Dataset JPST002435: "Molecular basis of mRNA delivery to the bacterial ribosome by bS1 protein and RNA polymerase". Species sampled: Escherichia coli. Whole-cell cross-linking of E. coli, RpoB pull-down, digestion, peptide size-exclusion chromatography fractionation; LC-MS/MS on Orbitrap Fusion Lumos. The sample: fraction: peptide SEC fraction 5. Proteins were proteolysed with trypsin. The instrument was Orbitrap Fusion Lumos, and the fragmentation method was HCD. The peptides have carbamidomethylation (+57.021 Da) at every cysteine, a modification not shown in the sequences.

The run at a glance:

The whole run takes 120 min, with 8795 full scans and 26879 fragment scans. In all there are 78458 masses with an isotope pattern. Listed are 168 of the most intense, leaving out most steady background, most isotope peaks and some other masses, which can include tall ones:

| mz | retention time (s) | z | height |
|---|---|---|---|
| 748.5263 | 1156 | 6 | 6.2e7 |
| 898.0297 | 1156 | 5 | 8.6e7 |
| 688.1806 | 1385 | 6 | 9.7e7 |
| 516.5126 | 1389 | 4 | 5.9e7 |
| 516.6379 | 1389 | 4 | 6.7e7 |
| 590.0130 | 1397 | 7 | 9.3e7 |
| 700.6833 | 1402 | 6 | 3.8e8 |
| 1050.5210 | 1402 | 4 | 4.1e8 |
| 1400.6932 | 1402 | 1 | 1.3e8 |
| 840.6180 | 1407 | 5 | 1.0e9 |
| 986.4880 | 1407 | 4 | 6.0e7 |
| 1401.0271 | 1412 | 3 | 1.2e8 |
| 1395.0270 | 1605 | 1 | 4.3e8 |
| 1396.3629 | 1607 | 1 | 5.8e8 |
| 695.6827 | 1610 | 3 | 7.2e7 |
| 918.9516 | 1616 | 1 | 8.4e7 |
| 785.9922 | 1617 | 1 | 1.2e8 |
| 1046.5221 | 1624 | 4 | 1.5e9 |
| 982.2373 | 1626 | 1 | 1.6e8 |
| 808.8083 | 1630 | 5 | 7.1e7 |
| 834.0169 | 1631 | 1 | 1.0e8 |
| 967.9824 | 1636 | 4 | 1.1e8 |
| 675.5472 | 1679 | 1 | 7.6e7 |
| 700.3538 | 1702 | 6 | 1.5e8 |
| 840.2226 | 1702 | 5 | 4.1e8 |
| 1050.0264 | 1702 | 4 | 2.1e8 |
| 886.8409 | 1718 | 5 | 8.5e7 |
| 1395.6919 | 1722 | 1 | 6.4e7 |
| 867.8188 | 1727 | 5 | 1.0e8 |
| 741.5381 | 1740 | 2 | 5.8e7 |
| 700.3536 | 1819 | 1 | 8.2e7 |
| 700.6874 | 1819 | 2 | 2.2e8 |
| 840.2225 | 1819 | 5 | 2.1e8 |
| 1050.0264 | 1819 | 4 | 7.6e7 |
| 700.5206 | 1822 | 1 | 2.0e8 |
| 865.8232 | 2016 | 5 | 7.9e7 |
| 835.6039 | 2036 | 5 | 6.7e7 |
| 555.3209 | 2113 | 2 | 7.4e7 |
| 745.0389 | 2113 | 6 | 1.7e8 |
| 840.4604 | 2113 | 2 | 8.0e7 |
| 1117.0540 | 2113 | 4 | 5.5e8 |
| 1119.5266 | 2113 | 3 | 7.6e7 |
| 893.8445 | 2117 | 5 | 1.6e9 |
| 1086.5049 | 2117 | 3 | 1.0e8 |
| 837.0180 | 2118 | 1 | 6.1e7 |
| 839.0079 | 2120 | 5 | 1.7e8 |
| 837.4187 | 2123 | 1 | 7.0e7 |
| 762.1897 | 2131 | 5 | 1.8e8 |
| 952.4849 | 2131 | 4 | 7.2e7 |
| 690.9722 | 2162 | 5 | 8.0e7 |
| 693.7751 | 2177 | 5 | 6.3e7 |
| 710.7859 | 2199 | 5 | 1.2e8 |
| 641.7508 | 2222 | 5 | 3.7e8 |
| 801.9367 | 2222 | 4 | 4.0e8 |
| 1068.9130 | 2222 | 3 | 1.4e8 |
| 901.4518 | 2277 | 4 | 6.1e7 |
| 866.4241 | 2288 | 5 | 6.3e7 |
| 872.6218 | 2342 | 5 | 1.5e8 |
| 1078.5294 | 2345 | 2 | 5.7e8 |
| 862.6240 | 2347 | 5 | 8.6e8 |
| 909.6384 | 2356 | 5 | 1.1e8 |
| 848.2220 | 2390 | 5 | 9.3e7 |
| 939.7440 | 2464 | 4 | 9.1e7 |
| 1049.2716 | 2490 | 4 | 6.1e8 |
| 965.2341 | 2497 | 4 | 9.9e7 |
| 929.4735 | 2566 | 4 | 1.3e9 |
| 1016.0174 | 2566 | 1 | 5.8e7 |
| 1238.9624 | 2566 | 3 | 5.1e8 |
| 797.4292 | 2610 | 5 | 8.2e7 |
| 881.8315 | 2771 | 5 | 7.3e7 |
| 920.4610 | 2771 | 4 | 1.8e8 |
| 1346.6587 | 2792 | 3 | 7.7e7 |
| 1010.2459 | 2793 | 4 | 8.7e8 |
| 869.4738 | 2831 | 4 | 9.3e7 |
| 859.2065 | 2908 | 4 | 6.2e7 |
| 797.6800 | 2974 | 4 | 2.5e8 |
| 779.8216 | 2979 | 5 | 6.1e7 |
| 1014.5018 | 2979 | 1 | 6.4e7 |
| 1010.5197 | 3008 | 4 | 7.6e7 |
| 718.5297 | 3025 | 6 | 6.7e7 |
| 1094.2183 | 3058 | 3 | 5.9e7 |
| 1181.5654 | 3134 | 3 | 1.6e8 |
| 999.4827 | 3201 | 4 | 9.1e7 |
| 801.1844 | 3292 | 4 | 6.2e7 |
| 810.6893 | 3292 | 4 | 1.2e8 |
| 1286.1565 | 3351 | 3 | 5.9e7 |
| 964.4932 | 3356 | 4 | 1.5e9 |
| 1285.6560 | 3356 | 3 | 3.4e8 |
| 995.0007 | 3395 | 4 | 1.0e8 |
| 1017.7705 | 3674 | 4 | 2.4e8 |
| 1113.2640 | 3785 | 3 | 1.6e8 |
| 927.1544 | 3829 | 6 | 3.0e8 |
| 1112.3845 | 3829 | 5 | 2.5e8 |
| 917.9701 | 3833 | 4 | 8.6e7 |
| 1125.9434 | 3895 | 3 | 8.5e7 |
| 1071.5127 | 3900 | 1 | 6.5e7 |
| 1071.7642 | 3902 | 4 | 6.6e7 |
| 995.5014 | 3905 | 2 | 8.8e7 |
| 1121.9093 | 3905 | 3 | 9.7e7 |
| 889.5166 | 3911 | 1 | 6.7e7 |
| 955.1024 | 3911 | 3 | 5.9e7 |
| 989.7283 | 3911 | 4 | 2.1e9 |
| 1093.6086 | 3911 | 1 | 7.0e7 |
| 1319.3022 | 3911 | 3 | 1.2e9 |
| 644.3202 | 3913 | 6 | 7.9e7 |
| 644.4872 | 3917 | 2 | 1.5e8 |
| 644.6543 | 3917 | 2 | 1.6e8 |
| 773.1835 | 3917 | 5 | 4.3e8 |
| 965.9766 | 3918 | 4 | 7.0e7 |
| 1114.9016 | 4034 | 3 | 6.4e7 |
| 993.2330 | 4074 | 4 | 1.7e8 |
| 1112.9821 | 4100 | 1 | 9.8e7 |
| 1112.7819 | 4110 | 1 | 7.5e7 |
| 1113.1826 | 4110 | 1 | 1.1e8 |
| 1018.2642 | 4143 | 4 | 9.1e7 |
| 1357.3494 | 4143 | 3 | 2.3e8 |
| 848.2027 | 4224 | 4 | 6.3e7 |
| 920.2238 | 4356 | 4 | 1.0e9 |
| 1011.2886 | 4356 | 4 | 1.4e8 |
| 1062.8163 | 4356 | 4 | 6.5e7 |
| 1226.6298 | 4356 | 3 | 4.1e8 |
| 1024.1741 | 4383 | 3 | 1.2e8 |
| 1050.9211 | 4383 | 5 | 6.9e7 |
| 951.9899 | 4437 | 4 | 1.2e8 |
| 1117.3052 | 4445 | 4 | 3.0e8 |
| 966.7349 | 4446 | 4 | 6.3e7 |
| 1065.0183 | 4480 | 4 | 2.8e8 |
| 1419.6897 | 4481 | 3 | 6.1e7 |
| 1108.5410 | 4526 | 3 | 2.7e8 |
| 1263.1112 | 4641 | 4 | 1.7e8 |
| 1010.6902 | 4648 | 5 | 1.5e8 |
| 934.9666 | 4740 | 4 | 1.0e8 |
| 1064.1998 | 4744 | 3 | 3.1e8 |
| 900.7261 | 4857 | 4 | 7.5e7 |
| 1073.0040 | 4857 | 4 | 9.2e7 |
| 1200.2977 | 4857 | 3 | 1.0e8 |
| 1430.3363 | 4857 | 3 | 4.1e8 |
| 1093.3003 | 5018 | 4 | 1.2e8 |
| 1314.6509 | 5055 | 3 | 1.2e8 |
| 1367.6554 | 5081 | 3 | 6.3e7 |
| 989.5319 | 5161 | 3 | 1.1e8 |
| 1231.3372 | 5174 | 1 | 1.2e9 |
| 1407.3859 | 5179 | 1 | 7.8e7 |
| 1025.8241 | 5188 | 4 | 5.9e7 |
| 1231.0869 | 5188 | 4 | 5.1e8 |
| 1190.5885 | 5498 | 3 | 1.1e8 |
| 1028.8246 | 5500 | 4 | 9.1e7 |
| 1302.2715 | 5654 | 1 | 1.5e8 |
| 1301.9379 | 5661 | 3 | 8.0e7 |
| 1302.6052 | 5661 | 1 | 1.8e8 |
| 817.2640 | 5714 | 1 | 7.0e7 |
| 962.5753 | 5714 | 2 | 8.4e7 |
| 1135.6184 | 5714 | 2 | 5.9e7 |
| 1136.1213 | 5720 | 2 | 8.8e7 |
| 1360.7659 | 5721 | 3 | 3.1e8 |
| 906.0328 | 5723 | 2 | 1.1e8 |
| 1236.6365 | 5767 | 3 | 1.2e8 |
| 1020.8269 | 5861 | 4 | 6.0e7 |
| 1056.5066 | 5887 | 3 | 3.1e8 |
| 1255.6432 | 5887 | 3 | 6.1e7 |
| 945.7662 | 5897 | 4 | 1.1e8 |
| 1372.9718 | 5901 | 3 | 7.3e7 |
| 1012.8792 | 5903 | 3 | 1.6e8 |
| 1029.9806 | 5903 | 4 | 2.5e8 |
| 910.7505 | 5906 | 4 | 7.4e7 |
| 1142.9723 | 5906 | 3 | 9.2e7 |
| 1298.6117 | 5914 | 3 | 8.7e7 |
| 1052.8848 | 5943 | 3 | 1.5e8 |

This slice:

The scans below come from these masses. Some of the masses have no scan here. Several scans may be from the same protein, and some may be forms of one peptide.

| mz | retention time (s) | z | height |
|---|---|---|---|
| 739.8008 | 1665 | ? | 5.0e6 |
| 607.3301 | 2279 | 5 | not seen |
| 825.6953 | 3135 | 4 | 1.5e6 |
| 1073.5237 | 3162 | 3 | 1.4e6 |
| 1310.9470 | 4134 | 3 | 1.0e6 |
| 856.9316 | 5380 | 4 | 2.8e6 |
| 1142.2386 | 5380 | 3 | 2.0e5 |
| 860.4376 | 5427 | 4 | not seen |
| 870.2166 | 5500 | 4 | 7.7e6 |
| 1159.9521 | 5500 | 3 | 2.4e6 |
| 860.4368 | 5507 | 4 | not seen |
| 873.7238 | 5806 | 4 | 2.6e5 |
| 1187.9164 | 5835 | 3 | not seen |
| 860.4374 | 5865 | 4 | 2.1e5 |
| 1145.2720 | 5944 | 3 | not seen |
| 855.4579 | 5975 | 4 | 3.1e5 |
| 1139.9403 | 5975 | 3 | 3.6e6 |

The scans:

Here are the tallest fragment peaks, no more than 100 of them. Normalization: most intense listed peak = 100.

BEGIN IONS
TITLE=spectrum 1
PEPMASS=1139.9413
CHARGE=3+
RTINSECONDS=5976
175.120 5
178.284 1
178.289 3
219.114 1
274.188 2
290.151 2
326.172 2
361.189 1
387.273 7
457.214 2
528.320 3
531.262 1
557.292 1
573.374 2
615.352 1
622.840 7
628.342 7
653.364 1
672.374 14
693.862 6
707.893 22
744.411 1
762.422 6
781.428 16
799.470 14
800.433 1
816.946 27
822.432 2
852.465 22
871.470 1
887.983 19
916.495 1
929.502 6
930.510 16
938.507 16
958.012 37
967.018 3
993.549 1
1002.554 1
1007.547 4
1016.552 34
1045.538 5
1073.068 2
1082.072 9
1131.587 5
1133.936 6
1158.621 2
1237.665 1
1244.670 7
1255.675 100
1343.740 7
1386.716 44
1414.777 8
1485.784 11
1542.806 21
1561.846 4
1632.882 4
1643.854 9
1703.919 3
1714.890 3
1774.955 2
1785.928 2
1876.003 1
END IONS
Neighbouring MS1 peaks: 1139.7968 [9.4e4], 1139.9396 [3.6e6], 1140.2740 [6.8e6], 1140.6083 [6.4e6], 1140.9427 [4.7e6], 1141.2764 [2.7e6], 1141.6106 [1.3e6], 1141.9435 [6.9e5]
Possible sequences: {"PFIGISFPAGSGLVAFAAATGVMPLDMPESVLVR": "weak", "FPIGISFPAGSGLVAFAAATGVMPLDMPESVLVR": "very weak"}
Labelled peaks for the leading candidate:
mz,ion
1255.675,y11
1386.716,y12
1542.806,y14
930.510,b9
799.470,y7
1485.784,y13
1643.854,y15
1414.777,b15
387.273,y3
1343.740,b14
628.342,y11²⁺
1244.670,b13
693.862,y12²⁺
1133.936,precursor-H2O³⁺
762.422,b7
1045.538,y9
175.120,y1
1131.587,b12
1561.846,b16
1632.882,b17
1714.890,y16
1703.919,b18
528.320,b5
1774.955,b19
274.188,y2
290.151,internal-AFA
1785.928,y17
457.214,internal-MPLD
822.432,y15²⁺
573.374,y5
1158.621,y10
326.172,internal-PLD
615.352,b6
219.114,internal-AF
1876.003,b20
361.189,internal-AFAA
744.411,b7-H2O
1237.665,y11-H2O

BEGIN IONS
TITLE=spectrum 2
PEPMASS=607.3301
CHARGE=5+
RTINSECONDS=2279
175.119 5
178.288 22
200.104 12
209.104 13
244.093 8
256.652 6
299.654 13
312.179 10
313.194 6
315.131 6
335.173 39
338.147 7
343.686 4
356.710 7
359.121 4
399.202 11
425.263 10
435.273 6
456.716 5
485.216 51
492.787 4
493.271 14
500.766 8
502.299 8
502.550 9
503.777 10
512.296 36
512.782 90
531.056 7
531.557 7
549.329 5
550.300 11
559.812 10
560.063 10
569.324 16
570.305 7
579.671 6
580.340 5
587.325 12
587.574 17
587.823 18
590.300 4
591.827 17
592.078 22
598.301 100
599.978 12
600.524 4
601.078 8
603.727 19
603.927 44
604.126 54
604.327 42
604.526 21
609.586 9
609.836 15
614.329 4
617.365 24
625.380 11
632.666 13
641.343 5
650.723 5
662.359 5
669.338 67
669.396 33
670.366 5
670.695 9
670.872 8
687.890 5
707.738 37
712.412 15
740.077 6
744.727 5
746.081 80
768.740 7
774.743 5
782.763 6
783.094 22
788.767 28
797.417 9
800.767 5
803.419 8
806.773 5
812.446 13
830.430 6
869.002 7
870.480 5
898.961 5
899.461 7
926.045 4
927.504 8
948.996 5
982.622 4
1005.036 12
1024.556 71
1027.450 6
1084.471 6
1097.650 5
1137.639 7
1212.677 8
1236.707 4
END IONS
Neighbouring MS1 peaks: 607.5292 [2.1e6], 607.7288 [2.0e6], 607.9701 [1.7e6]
Possible sequences: {"HAEFLAQDDGVIHLLHVLPGSASLSLHR": "very strong"}
Source protein: Universal stress protein G (uspG, Q8XBT3)
Labelled peaks:
mz,ion
598.301,b5
512.782,y10²⁺
746.081,y21³⁺
1024.556,y10
669.338,b6
604.126,precursor-NH3⁵⁺ isotope
485.216,b4
603.927,precursor-NH3⁵⁺
604.327,precursor-NH3⁵⁺ 2nd isotope
335.173,b6²⁺
707.738,y20³⁺
512.296,y4
669.396,y19³⁺
788.767,y22³⁺
617.365,y17³⁺
604.526,precursor-NH3⁵⁺ 3rd isotope
603.727,precursor-H2O⁵⁺
569.324,y11²⁺
712.412,y6
812.446,y23³⁺
632.666,b17³⁺
209.104,b2
299.654,b5²⁺
200.104,internal-AQ
1005.036,b18²⁺
625.380,y5
399.202,b7²⁺
425.263,y3
503.777,y10-H2O²⁺
312.179,y2
670.695,b18³⁺ isotope
927.504,y9
803.419,b23³⁺
244.093,internal-QD
338.147,b3
356.710,y6²⁺
570.305,a5
869.002,y16²⁺
1137.639,y11
899.461,b16²⁺ isotope
579.671,y16³⁺
830.430,b15²⁺
1084.471,b10
313.194,y5²⁺
256.652,y4²⁺
1027.450,b9
315.131,internal-AQD
175.119,y1
641.343,a6
898.961,b16²⁺
870.480,y8
456.716,b8²⁺
670.366,b18³⁺
1236.707,y12
359.121,internal-QDD

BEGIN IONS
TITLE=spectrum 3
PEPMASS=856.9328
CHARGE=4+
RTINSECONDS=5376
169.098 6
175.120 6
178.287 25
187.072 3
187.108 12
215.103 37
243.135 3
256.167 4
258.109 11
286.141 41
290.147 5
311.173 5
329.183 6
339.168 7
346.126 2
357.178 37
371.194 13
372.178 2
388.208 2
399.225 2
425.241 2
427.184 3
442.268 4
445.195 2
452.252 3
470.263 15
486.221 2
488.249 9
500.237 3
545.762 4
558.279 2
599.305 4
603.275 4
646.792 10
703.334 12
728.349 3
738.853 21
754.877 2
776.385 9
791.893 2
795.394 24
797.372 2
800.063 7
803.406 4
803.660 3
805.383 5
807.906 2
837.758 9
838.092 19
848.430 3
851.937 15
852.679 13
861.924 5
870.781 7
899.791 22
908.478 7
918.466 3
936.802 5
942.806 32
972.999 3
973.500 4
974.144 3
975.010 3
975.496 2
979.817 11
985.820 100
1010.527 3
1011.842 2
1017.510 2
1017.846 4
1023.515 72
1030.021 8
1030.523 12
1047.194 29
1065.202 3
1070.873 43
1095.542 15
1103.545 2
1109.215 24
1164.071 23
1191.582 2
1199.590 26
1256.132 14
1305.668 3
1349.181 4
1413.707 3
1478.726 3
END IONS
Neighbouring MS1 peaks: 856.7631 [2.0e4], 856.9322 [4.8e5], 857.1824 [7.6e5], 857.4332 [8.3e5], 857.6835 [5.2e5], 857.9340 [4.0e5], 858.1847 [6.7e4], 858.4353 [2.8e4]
Possible sequences: {"VDAAIEESVIAHMNELLIALSDDAELSREDR": "very strong"}
Source protein: Uncharacterized protein YdcY (ydcY, P64457)
Labelled peaks:
mz,ion
985.820,y26³⁺
1023.515,y27³⁺
1070.873,y29³⁺
286.141,b3
357.178,b4
215.103,b2
942.806,y25³⁺
1047.194,y28³⁺
1199.590,y21²⁺
795.394,y14²⁺
1109.215,y30³⁺
1164.071,y20²⁺
899.791,y24³⁺
738.853,y13²⁺
838.092,y22³⁺ isotope
1095.542,y19²⁺
470.263,b5
851.937,y15²⁺
1256.132,y22²⁺
371.194,internal-DAAI
852.679,precursor-NH3⁴⁺
1030.523,y18²⁺ isotope
187.108,a2
703.334,y12²⁺
258.109,internal-DAA
646.792,y11²⁺
488.249,y8²⁺
837.758,y22³⁺
776.385,y20³⁺
1030.021,y18²⁺
908.478,y16²⁺
800.063,y21³⁺
339.168,b4-H2O
870.781,y23³⁺
175.120,y1
329.183,a4
805.383,b15²⁺
861.924,b16²⁺
290.147,y2
442.268,a5
1349.181,y24²⁺
599.305,b6
803.406,y29⁴⁺
973.500,y17²⁺ isotope
603.275,y10²⁺
545.762,y9²⁺
256.167,internal-AAI
918.466,b17²⁺
803.660,y29⁴⁺ isotope
1305.668,y23²⁺
728.349,b7
972.999,y17²⁺
243.135,internal-IE
187.072,internal-DA
1413.707,y25²⁺
452.252,b5-H2O
1010.527,b19²⁺
975.010,b18²⁺
975.496,y8
445.195,internal-EESV
797.372,b8-H2O
346.126,internal-EES
372.178,internal-IEE
388.208,y6²⁺

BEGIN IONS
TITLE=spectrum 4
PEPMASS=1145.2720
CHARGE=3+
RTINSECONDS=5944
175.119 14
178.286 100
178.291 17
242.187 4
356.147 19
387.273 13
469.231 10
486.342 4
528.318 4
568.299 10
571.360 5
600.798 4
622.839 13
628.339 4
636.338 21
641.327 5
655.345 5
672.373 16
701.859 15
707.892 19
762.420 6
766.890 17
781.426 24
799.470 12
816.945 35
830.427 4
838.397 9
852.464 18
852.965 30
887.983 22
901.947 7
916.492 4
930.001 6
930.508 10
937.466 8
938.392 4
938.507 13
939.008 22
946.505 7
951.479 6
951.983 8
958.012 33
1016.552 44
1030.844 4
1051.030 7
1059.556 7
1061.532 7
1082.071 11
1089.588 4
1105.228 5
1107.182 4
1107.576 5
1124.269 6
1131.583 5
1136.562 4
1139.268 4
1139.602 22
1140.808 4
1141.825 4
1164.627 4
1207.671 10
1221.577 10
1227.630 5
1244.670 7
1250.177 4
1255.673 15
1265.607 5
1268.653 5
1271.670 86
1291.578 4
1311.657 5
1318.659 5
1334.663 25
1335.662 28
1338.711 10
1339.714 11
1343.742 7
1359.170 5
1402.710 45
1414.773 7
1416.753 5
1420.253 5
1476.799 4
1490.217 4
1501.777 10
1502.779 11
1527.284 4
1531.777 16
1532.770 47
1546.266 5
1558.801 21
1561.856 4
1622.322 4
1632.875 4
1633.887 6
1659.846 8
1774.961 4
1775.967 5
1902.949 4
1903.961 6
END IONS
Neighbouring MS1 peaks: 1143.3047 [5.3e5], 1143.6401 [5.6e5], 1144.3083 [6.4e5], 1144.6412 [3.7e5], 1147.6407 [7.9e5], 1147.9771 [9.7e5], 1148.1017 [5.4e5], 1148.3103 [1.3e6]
Possible sequences: {"FPIGISFPAGSGLVAFAAATGVMPLDM(+15.99)PESVLVR": "moderate", "PFIGISFPAGSGLVAFAAATGVMPLDM(+15.99)PESVLVR": "very weak"}
Source protein: Aconitate hydratase B (acnB, P36683), if the peptide is right
Labelled peaks for the leading candidate:
mz,ion
1271.670,y11
1402.710,y12
1139.602,precursor-NH3³⁺
1558.801,y14
636.338,y11²⁺
701.859,y12²⁺
175.119,y1
387.273,y3
799.470,y7
1502.779,y13 isotope
1339.714,y12-CH4SO isotope
1207.671,y11-CH4SO
930.508,b9
1338.711,y12-CH4SO
1501.777,y13
1659.846,y15
946.505,y8
1061.532,y9
1244.670,b13
1414.773,b15
1343.742,b14
1633.887,b17 isotope
762.420,b7
1775.967,b19 isotope
1131.583,b12
1561.856,b16
528.318,b5
1139.268,precursor-H2O³⁺
486.342,y4
1774.961,b19
830.427,y15²⁺
1632.875,b17

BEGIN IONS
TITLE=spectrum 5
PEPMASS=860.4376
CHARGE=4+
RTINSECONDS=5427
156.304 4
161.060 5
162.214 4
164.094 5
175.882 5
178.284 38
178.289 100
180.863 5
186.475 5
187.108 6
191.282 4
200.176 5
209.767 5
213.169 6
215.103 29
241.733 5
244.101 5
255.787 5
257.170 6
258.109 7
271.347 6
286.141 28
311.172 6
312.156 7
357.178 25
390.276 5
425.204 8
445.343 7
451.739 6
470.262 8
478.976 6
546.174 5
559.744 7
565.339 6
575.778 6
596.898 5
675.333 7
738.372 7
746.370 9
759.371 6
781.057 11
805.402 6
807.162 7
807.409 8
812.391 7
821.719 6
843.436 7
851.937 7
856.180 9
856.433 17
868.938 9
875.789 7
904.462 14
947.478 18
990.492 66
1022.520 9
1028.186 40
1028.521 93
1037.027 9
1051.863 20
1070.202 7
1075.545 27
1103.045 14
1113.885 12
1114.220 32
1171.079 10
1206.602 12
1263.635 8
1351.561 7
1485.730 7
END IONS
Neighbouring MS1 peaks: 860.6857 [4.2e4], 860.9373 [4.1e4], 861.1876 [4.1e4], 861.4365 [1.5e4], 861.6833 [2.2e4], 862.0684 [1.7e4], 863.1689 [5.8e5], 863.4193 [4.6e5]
Possible sequences: {"VDAAIEESVIAHMNE(+14.02)LLIALSDDAELSREDR": "very weak"}
Source protein: Uncharacterized protein YdcY (ydcY, P64457), if the peptide is right
Labelled peaks:
mz,ion
1028.521,y18-NH3²⁺
990.492,y26³⁺
1028.186,y27³⁺
1114.220,y30³⁺ isotope
215.103,b2
286.141,b3
1075.545,y29³⁺
357.178,b4
1051.863,y28³⁺
947.478,y25³⁺
856.433,precursor-NH3⁴⁺ isotope
1113.885,y30³⁺
1206.602,y21²⁺
781.057,y20³⁺
1171.079,y20²⁺
1037.027,y18²⁺
856.180,precursor-NH3⁴⁺
868.938,b16²⁺
470.262,b5
851.937,y15²⁺
258.109,internal-NE(+14.02)
812.391,b15²⁺
187.108,a2

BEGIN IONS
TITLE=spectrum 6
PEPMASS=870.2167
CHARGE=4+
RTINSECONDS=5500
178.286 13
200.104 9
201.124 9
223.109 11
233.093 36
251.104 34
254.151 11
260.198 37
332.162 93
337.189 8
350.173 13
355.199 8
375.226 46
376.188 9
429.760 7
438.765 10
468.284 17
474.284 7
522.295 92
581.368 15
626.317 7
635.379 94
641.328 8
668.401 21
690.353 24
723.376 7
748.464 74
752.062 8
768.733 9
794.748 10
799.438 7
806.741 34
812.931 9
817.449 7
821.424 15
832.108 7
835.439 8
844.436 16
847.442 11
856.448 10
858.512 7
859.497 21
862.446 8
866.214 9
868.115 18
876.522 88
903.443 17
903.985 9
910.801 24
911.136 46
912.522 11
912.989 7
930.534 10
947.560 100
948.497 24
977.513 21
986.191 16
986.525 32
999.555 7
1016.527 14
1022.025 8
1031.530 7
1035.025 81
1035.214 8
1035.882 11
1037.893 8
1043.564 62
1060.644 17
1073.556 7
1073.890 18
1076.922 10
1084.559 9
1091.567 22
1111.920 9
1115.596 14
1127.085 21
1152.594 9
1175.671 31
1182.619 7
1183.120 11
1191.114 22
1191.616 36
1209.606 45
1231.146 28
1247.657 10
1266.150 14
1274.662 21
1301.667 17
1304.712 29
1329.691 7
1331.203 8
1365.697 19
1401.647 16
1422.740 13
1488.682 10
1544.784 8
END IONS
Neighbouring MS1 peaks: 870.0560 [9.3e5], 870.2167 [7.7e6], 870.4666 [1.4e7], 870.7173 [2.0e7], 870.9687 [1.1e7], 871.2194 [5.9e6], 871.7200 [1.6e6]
Possible sequences: {"YSVPGVTLISPPPHHDIYSIEDLAQLIFDLK": "very strong"}
Source protein: Glutamate synthase [NADPH] large chain (gltB, P09831)
Labelled peaks:
mz,ion
947.560,y8
635.379,y5
332.162,b3-H2O
522.295,y4
876.522,y7
748.464,y6
1043.564,y28³⁺
911.136,b25³⁺ isotope
375.226,y3
1209.606,b22²⁺
260.198,y2
233.093,b2-H2O
251.104,b2
806.741,b22³⁺
986.525,b27³⁺ isotope
1175.671,y10
1304.712,y11
1231.146,y21²⁺
910.801,b25³⁺
1274.662,y22²⁺
859.497,y7-NH3
1365.697,b25²⁺
1073.890,b29³⁺ isotope
868.115,b24³⁺
468.284,internal-PGVTL
1060.644,y9
1301.667,b24²⁺
986.191,b27³⁺
844.436,b23³⁺
581.368,internal-PGVTLI
1266.150,b23²⁺
350.173,b3
223.109,a2
254.151,internal-VPG
912.522,b9-H2O
1183.120,y20²⁺ isotope
930.534,b9
438.765,y7²⁺
200.104,internal-AQ
376.188,internal-IFD
201.124,internal-VT
355.199,internal-PGVT
1035.214,b28³⁺
1331.203,y23²⁺
1022.025,b19-H2O²⁺
1073.556,b29³⁺
429.760,y7-H2O²⁺
799.438,b8-H2O
858.512,y7-H2O
1182.619,y20²⁺
474.284,y8²⁺
817.449,b8
999.555,b10-H2O

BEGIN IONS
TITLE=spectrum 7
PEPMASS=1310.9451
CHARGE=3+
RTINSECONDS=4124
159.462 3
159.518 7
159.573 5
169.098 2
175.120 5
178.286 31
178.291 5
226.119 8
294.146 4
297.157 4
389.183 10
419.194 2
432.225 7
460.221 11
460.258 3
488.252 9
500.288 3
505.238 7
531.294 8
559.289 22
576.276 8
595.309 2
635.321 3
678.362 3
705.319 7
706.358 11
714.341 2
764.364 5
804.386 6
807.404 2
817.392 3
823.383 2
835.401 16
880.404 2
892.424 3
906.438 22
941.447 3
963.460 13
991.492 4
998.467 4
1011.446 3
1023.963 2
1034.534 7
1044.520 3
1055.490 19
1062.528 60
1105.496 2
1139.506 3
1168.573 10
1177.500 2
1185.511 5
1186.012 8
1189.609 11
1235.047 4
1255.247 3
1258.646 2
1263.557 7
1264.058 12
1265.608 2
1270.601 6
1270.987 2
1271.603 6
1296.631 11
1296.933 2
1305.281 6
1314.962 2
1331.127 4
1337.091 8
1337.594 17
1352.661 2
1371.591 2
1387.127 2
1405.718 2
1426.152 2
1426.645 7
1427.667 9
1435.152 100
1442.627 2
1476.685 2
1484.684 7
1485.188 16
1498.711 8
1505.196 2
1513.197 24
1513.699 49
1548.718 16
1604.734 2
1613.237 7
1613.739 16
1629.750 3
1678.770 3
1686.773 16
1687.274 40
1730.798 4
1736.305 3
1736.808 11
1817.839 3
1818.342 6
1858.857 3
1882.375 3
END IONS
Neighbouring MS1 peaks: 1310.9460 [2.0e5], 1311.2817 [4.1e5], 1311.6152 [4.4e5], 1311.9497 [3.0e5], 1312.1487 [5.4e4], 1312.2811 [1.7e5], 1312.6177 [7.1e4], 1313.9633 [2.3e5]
Possible sequences: {"APQYVFEAGVPVFGVCYGMQTMAMQLGGHVEASNER": "very strong"}
Source protein: GMP synthase [glutamine-hydrolyzing] (guaA, P04079)
Labelled peaks:
mz,ion
1435.152,y26²⁺
1062.528,b10
1513.699,y28²⁺ isotope
1687.274,y31²⁺ isotope
1513.197,y28²⁺
559.289,b5
906.438,b8
1055.490,y10
1337.594,y24²⁺ isotope
835.401,b7
1686.773,y31²⁺
1613.739,y30²⁺ isotope
1485.188,y27²⁺ isotope
1548.718,y29²⁺
963.460,b9
1264.058,y23²⁺ isotope
1736.808,y32²⁺ isotope
460.221,b4
706.358,b6
1296.631,y12
389.183,internal-PQY
1168.573,y11
1427.667,y13
488.252,internal-PQYV
531.294,a5
1337.091,y24²⁺
576.276,y5
226.119,internal-PQ
1498.711,y14
1186.012,y21²⁺ isotope
705.319,y6
432.225,a4
1426.645,y26-NH3²⁺
1484.684,y27²⁺
505.238,y4
1034.534,a10
1263.557,y23²⁺
1613.237,y30²⁺
1818.342,y33²⁺ isotope
804.386,y7
764.364,internal-PQYVFE
1185.511,y21²⁺
175.120,y1
297.157,b3
1730.798,y16
1235.047,y22²⁺
998.467,y9
1736.305,y32²⁺
1044.520,b10-H2O
1858.857,y17
941.447,y8
635.321,internal-PQYVF
1629.750,y15
1817.839,y33²⁺
678.362,a6
500.288,internal-PVFGV
817.392,b7-H2O
714.341,y13²⁺
1105.496,y20²⁺
1405.718,b13
1023.963,y19²⁺
169.098,b2
1426.152,y26-H2O²⁺
807.404,a7
1258.646,b12

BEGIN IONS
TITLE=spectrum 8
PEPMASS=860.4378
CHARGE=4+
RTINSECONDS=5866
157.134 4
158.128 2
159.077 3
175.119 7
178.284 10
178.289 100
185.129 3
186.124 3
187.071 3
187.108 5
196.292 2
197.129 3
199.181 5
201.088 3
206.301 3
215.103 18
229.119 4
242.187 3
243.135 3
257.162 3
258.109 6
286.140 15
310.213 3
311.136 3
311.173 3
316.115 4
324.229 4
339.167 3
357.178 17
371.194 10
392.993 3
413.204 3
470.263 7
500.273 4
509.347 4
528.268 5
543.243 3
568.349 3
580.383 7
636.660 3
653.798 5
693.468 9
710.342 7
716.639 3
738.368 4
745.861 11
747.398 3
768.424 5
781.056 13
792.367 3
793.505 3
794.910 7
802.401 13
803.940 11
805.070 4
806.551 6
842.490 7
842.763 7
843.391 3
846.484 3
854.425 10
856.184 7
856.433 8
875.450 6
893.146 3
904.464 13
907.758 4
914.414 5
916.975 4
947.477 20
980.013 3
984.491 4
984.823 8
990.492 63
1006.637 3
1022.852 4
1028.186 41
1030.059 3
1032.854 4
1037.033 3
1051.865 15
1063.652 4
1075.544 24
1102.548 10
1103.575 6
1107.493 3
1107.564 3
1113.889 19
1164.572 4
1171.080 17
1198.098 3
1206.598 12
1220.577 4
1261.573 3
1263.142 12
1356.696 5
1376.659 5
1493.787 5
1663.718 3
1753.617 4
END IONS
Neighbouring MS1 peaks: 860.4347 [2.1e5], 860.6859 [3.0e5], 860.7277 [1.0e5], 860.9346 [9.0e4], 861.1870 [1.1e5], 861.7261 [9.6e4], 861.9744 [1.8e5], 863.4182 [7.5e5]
Possible sequences: unidentified

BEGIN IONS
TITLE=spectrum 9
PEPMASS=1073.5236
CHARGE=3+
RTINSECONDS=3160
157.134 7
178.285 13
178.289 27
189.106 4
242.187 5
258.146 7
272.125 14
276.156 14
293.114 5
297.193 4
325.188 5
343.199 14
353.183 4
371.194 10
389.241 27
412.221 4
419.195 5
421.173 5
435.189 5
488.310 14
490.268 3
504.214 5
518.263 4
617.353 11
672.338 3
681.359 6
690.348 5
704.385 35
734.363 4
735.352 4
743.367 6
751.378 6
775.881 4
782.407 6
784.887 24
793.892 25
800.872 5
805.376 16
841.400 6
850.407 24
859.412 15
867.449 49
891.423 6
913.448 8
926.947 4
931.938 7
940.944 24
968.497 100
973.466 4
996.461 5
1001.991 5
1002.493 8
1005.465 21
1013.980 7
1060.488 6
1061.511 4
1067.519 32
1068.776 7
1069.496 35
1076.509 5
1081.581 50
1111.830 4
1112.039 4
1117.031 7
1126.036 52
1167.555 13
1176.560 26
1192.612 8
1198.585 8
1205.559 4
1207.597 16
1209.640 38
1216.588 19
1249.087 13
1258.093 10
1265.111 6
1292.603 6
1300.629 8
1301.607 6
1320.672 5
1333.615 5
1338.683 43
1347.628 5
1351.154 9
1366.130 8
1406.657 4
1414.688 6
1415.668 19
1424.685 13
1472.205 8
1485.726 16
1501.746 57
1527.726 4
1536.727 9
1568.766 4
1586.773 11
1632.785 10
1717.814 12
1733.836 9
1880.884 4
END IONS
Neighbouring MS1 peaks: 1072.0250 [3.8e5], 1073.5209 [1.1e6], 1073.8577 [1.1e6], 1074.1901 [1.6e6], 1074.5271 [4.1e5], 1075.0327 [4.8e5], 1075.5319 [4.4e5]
Possible sequences: {"VDGVFTADPAKDPTATMYEQLTYSEVLEK": "very strong"}
Source protein: Uridylate kinase (pyrH, P0A7F1)
Labelled peaks:
mz,ion
968.497,y8
1501.746,y12
1126.036,b21²⁺
1081.581,y9
867.449,y7
1338.683,y11
1209.640,y10
704.385,y6
1069.496,b20²⁺
1067.519,precursor-H2O³⁺
389.241,y3
1176.560,b22²⁺
793.892,b16²⁺
784.887,b16-H2O²⁺
940.944,b18²⁺
1005.465,b19²⁺
1415.668,b26²⁺
1216.588,b12
805.376,b8
1485.726,b15
1207.597,y21²⁺
859.412,b17²⁺
343.199,a4
272.125,b3
488.310,y4
276.156,y2
1424.685,y25²⁺
1249.087,b23-H2O²⁺
1167.555,b22-H2O²⁺
1717.814,b17
1586.773,b16
617.353,y5
1258.093,b23²⁺
371.194,b4
1632.785,y13
1733.836,y14
1351.154,y24²⁺
1536.727,b28²⁺
1300.629,y23²⁺
1366.130,b25²⁺
1198.585,b12-H2O
1472.205,b27²⁺
1192.612,y10-NH3
1002.493,y17²⁺ isotope
931.938,b18-H2O²⁺
258.146,y2-H2O
1117.031,b21-H2O²⁺
751.378,y12²⁺
743.367,b15²⁺
1292.603,b24-H2O²⁺
1060.488,b20-H2O²⁺
1265.111,y22²⁺
1301.607,b24²⁺
1414.688,b14
435.189,internal-FTAD
996.461,b19-H2O²⁺
690.348,b7
1320.672,y11-H2O
1001.991,y17²⁺
293.114,internal-YE
419.195,internal-DGVF
421.173,internal-YEQ
1527.726,b28-H2O²⁺
1880.884,b18
973.466,b10
297.193,internal-PAK
412.221,internal-DPAK
734.363,b15-H2O²⁺
1568.766,b16-H2O
1406.657,b26-H2O²⁺
353.183,b4-H2O
518.263,b5
672.338,b7-H2O
490.268,a5

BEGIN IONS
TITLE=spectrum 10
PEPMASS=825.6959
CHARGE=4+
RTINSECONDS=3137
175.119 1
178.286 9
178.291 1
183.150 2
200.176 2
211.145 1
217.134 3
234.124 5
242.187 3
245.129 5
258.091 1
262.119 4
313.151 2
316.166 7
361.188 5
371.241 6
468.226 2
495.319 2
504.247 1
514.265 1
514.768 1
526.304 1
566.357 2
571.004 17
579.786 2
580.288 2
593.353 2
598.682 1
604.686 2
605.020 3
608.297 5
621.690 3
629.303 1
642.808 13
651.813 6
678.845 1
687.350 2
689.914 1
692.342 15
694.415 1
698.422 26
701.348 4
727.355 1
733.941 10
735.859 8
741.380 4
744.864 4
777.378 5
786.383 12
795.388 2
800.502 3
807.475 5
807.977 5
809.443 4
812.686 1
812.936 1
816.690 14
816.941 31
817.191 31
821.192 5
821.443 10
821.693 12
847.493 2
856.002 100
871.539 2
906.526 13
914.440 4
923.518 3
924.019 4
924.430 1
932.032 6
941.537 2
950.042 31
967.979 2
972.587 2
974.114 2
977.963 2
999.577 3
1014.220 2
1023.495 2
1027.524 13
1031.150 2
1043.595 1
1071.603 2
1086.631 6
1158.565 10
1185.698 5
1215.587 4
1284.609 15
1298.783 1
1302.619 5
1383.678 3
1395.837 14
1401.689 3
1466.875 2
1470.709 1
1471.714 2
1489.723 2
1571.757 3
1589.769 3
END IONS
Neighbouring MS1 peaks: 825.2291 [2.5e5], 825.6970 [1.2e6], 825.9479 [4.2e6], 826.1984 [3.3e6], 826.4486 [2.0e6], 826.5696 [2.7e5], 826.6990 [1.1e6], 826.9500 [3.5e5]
Possible sequences: {"NFVLSHTDLMGSVSTPFAPIVNTATSLKPVR": "very strong"}
Source protein: Anaerobic glycerol-3-phosphate dehydrogenase subunit C (glpC, P0A997)
Labelled peaks:
mz,ion
856.002,y16²⁺
950.042,y18²⁺
698.422,y13²⁺
571.004,y16³⁺
692.342,b13-H2O²⁺
1284.609,b12-H2O
1395.837,y13
642.808,b12-H2O²⁺
1027.524,b9
906.526,y17²⁺
821.693,precursor-NH3⁴⁺ isotope
786.383,b15-H2O²⁺
821.443,precursor-NH3⁴⁺
733.941,y14²⁺
1158.565,b10
735.859,b14-H2O²⁺
316.166,internal-PFA
651.813,b12²⁺
1086.631,y10
371.241,y3
807.977,y15²⁺ isotope
1302.619,b12
245.129,internal-PF
821.192,precursor-H2O⁴⁺
361.188,b3
1185.698,y11
234.124,a2
807.475,y15²⁺
608.297,b11²⁺
262.119,b2
1215.587,b11
744.864,b14²⁺
914.440,b8
701.348,b13²⁺
1571.757,b15-H2O
605.020,y17³⁺ isotope
217.134,internal-PF-CO
242.187,internal-LK
1383.678,b13-H2O
1589.769,b15
999.577,y19²⁺
1401.689,b13
800.502,y7
580.288,b10²⁺ isotope
871.539,y8
972.587,y9
579.786,b10²⁺
795.388,b15²⁺
1466.875,y14
593.353,y11²⁺
604.686,y17³⁺
1071.603,y21²⁺
1471.714,b14-H2O isotope
183.150,internal-PI-CO
847.493,y16-NH3²⁺
941.537,y18-NH3²⁺
211.145,internal-PI
1470.709,b14-H2O
514.768,b9²⁺ isotope
1298.783,y12
514.265,b9²⁺
175.119,y1
526.304,internal-PFAPI
689.914,y13-NH3²⁺

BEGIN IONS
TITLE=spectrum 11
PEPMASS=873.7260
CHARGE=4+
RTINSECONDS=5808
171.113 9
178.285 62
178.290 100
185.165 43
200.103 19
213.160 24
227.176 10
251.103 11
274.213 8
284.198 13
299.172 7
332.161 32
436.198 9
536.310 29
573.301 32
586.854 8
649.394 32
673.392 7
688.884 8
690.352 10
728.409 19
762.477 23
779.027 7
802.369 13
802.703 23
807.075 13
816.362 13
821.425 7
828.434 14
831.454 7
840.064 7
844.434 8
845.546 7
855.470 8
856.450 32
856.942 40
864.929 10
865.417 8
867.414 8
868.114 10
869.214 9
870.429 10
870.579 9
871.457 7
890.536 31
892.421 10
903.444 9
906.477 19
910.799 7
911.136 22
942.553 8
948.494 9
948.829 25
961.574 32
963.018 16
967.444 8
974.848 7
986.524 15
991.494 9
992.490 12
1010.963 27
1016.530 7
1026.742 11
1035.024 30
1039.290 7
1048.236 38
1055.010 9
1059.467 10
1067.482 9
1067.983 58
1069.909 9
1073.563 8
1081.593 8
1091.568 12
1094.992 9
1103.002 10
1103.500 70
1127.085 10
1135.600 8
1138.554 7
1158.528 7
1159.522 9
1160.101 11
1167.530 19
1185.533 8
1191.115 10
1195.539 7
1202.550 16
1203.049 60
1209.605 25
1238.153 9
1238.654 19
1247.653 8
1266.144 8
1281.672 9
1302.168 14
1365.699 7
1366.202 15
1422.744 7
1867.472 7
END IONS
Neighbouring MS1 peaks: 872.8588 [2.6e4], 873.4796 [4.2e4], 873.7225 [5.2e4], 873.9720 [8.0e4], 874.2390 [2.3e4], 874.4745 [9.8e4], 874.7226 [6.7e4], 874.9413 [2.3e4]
Possible sequences: unidentified

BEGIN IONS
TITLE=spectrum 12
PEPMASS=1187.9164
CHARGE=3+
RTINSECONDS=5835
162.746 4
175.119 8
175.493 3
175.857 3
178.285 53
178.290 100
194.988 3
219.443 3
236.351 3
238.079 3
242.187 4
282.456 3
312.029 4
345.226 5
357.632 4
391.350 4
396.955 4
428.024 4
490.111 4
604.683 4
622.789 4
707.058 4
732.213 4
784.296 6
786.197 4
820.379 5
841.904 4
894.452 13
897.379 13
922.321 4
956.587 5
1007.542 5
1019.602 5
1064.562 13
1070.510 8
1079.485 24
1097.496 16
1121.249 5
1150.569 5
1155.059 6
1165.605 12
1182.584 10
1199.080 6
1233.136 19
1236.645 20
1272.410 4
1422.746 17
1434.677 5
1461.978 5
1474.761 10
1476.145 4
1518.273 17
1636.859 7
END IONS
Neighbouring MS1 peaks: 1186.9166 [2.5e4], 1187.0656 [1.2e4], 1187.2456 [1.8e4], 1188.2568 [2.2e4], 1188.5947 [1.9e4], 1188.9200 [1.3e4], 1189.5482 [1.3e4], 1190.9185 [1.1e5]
Possible sequences: {"EHCDELISIPMAGSVSSLNVSVATGICLFEAVR": "strong"}
Source protein: 23S rRNA (guanosine-2'-O-)-methyltransferase RlmB (rlmB, P63179)
Labelled peaks:
mz,ion
1079.485,b9-H2O
1236.645,y11
1233.136,y24²⁺
1422.746,y13
1097.496,b9
897.379,b7
894.452,y7
1064.562,y9
1165.605,y10
175.119,y1
1070.510,b20²⁺
784.296,b6
1199.080,b23²⁺
820.379,b15²⁺
1007.542,y8
345.226,y3

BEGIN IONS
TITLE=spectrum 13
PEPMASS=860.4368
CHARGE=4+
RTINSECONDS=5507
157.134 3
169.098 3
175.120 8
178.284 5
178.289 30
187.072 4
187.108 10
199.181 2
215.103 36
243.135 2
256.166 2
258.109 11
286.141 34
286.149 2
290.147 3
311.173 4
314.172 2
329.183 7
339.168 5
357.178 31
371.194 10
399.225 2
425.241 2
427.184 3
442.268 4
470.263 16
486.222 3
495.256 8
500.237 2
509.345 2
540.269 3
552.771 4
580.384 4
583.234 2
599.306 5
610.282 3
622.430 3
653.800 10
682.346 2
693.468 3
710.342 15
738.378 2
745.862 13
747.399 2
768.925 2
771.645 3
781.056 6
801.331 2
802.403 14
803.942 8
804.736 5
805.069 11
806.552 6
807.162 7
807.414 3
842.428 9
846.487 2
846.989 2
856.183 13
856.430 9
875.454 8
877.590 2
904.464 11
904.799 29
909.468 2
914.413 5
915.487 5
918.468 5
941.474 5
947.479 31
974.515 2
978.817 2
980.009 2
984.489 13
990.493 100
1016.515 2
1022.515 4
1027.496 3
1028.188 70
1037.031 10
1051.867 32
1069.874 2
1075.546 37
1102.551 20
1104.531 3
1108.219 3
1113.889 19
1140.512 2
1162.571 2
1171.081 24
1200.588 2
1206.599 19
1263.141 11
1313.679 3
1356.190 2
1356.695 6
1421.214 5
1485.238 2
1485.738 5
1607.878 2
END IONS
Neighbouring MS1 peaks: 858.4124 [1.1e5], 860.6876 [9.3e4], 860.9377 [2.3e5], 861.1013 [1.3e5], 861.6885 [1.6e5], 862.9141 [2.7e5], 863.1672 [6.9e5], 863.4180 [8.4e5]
Possible sequences: {"VDAAIEESVIAHMNELLIALSDDAE(+14.02)LSREDR": "very weak", "VDAAIEESVIAHMNELLIALSDDAELSRE(+14.02)DR": "very weak", "VDAAIEESVIAHMNELLIALSDDAELSR(+14.02)EDR": "very weak"}
Source protein: Uncharacterized protein YdcY (ydcY, P64457)
Labelled peaks for the leading candidate:
mz,ion
990.493,y26³⁺
1028.188,y27³⁺
1075.546,y29³⁺
215.103,b2
286.141,b3
1051.867,y28³⁺
357.178,b4
947.479,y25³⁺
904.799,y24³⁺ isotope
1171.081,y20²⁺
1102.551,y19²⁺
1113.889,y30³⁺
1206.599,y21²⁺
470.263,b5
710.342,y12²⁺
802.403,y14²⁺
745.862,y13²⁺
856.183,precursor-NH3⁴⁺
258.109,internal-DAA
904.464,y24³⁺
1263.141,y22²⁺
805.069,y21³⁺ isotope
1037.031,y18²⁺
371.194,internal-DAAI
187.108,a2
653.800,y11²⁺
842.428,y22³⁺
856.430,precursor-NH3⁴⁺ isotope
495.256,y8²⁺
175.120,y1
875.454,y23³⁺
329.183,a4
781.056,y20³⁺
1356.695,y24²⁺ isotope
1485.738,y26²⁺ isotope
804.736,y21³⁺
918.468,y7
339.168,b4-H2O
599.306,b6
915.487,y16²⁺
552.771,y9²⁺
442.268,a5
187.072,internal-DA
290.147,y2
1104.531,y9
610.282,y10²⁺
256.166,internal-AAI
243.135,internal-IE
1356.190,y24²⁺
980.009,y17²⁺
1485.238,y26²⁺
1162.571,y20-NH3²⁺
314.172,internal-AIE
909.468,b17-H2O²⁺

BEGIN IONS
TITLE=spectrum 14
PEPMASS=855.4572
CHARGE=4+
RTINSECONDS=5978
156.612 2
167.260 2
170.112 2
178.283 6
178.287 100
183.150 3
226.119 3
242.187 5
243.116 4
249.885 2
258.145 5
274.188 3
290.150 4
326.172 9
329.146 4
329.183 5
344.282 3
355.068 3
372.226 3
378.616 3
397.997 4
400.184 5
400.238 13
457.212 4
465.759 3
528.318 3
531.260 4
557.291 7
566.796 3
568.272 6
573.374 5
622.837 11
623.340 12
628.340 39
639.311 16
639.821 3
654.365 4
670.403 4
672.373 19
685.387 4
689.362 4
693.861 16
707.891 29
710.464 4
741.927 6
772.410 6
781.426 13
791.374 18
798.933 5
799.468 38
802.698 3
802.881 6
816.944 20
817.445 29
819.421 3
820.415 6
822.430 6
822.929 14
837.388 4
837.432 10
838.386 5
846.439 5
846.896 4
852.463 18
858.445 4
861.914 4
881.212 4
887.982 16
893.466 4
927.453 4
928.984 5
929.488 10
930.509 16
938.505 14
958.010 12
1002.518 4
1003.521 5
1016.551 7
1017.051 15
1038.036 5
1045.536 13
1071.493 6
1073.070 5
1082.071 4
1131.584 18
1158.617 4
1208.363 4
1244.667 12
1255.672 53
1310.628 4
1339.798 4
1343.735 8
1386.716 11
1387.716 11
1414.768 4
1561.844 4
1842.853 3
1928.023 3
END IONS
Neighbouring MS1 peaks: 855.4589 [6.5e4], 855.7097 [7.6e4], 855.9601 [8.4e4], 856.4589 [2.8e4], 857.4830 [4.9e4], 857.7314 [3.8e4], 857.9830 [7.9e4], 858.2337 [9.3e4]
Possible sequences: {"FPIGISFPAGSGLVAFAAATGVMPLDMPESVLVR as its M+1 isotope": "strong"}
Source protein: Aconitate hydratase B (acnB, P36683)
Labelled peaks:
mz,ion
1255.672,y11
628.340,y11²⁺
799.468,y7
1131.584,b12
930.509,b9
693.861,y12²⁺
822.929,y15²⁺ isotope
400.238,y7²⁺
1045.536,y9
1244.667,b13
1387.716,y12 isotope
1386.716,y12
929.488,y18²⁺ isotope
326.172,internal-PLD
1343.735,b14
822.430,y15²⁺
573.374,y5
1038.036,y20²⁺
258.145,internal-GIS
329.183,internal-ATGV
928.984,y18²⁺
893.466,y17²⁺
290.150,internal-AFA
1561.844,b16
1002.518,y19²⁺
457.212,internal-MPLD
685.387,y6-NH3
1158.617,y10
1414.768,b15
274.188,y2
528.318,b5
465.759,y8²⁺
226.119,internal-PAG

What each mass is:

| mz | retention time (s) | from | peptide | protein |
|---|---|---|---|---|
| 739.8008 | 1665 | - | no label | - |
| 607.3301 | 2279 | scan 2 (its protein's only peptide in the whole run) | HAEFLAQDDGVIHLLHVLPGSASLSLHR | uspG (rests on one peptide) |
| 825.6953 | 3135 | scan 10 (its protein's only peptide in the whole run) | NFVLSHTDLMGSVSTPFAPIVNTATSLKPVR | glpC (rests on one peptide) |
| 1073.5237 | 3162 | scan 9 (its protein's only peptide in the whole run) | VDGVFTADPAKDPTATMYEQLTYSEVLEK | pyrH (rests on one peptide) |
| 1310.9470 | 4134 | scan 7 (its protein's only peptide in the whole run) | APQYVFEAGVPVFGVCYGMQTMAMQLGGHVEASNER | guaA (rests on one peptide) |
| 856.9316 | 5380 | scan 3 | VDAAIEESVIAHMNELLIALSDDAELSREDR | ydcY |
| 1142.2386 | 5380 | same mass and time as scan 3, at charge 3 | VDAAIEESVIAHMNELLIALSDDAELSREDR | ydcY |
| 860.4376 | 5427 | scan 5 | VDAAIEESVIAHMNE(+14.02)LLIALSDDAELSREDR (only a guess) | ydcY, if the peptide is right |
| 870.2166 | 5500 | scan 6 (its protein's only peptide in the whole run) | YSVPGVTLISPPPHHDIYSIEDLAQLIFDLK | gltB (rests on one peptide) |
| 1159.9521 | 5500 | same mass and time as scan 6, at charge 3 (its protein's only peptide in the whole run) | YSVPGVTLISPPPHHDIYSIEDLAQLIFDLK | gltB (rests on one peptide) |
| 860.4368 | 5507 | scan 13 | VDAAIEESVIAHMNELLIALSDDAE(+14.02)LSREDR (site uncertain) | ydcY |
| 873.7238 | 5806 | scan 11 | no label | - |
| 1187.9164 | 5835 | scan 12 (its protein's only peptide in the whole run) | EHCDELISIPMAGSVSSLNVSVATGICLFEAVR | rlmB (rests on one peptide) |
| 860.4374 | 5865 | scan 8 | no label | - |
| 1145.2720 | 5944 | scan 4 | FPIGISFPAGSGLVAFAAATGVMPLDM(+15.99)PESVLVR (uncertain) | acnB, if the peptide is right |
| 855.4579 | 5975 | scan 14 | FPIGISFPAGSGLVAFAAATGVMPLDMPESVLVR as its M+1 isotope | acnB |
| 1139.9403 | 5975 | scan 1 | PFIGISFPAGSGLVAFAAATGVMPLDMPESVLVR (only a guess) | - |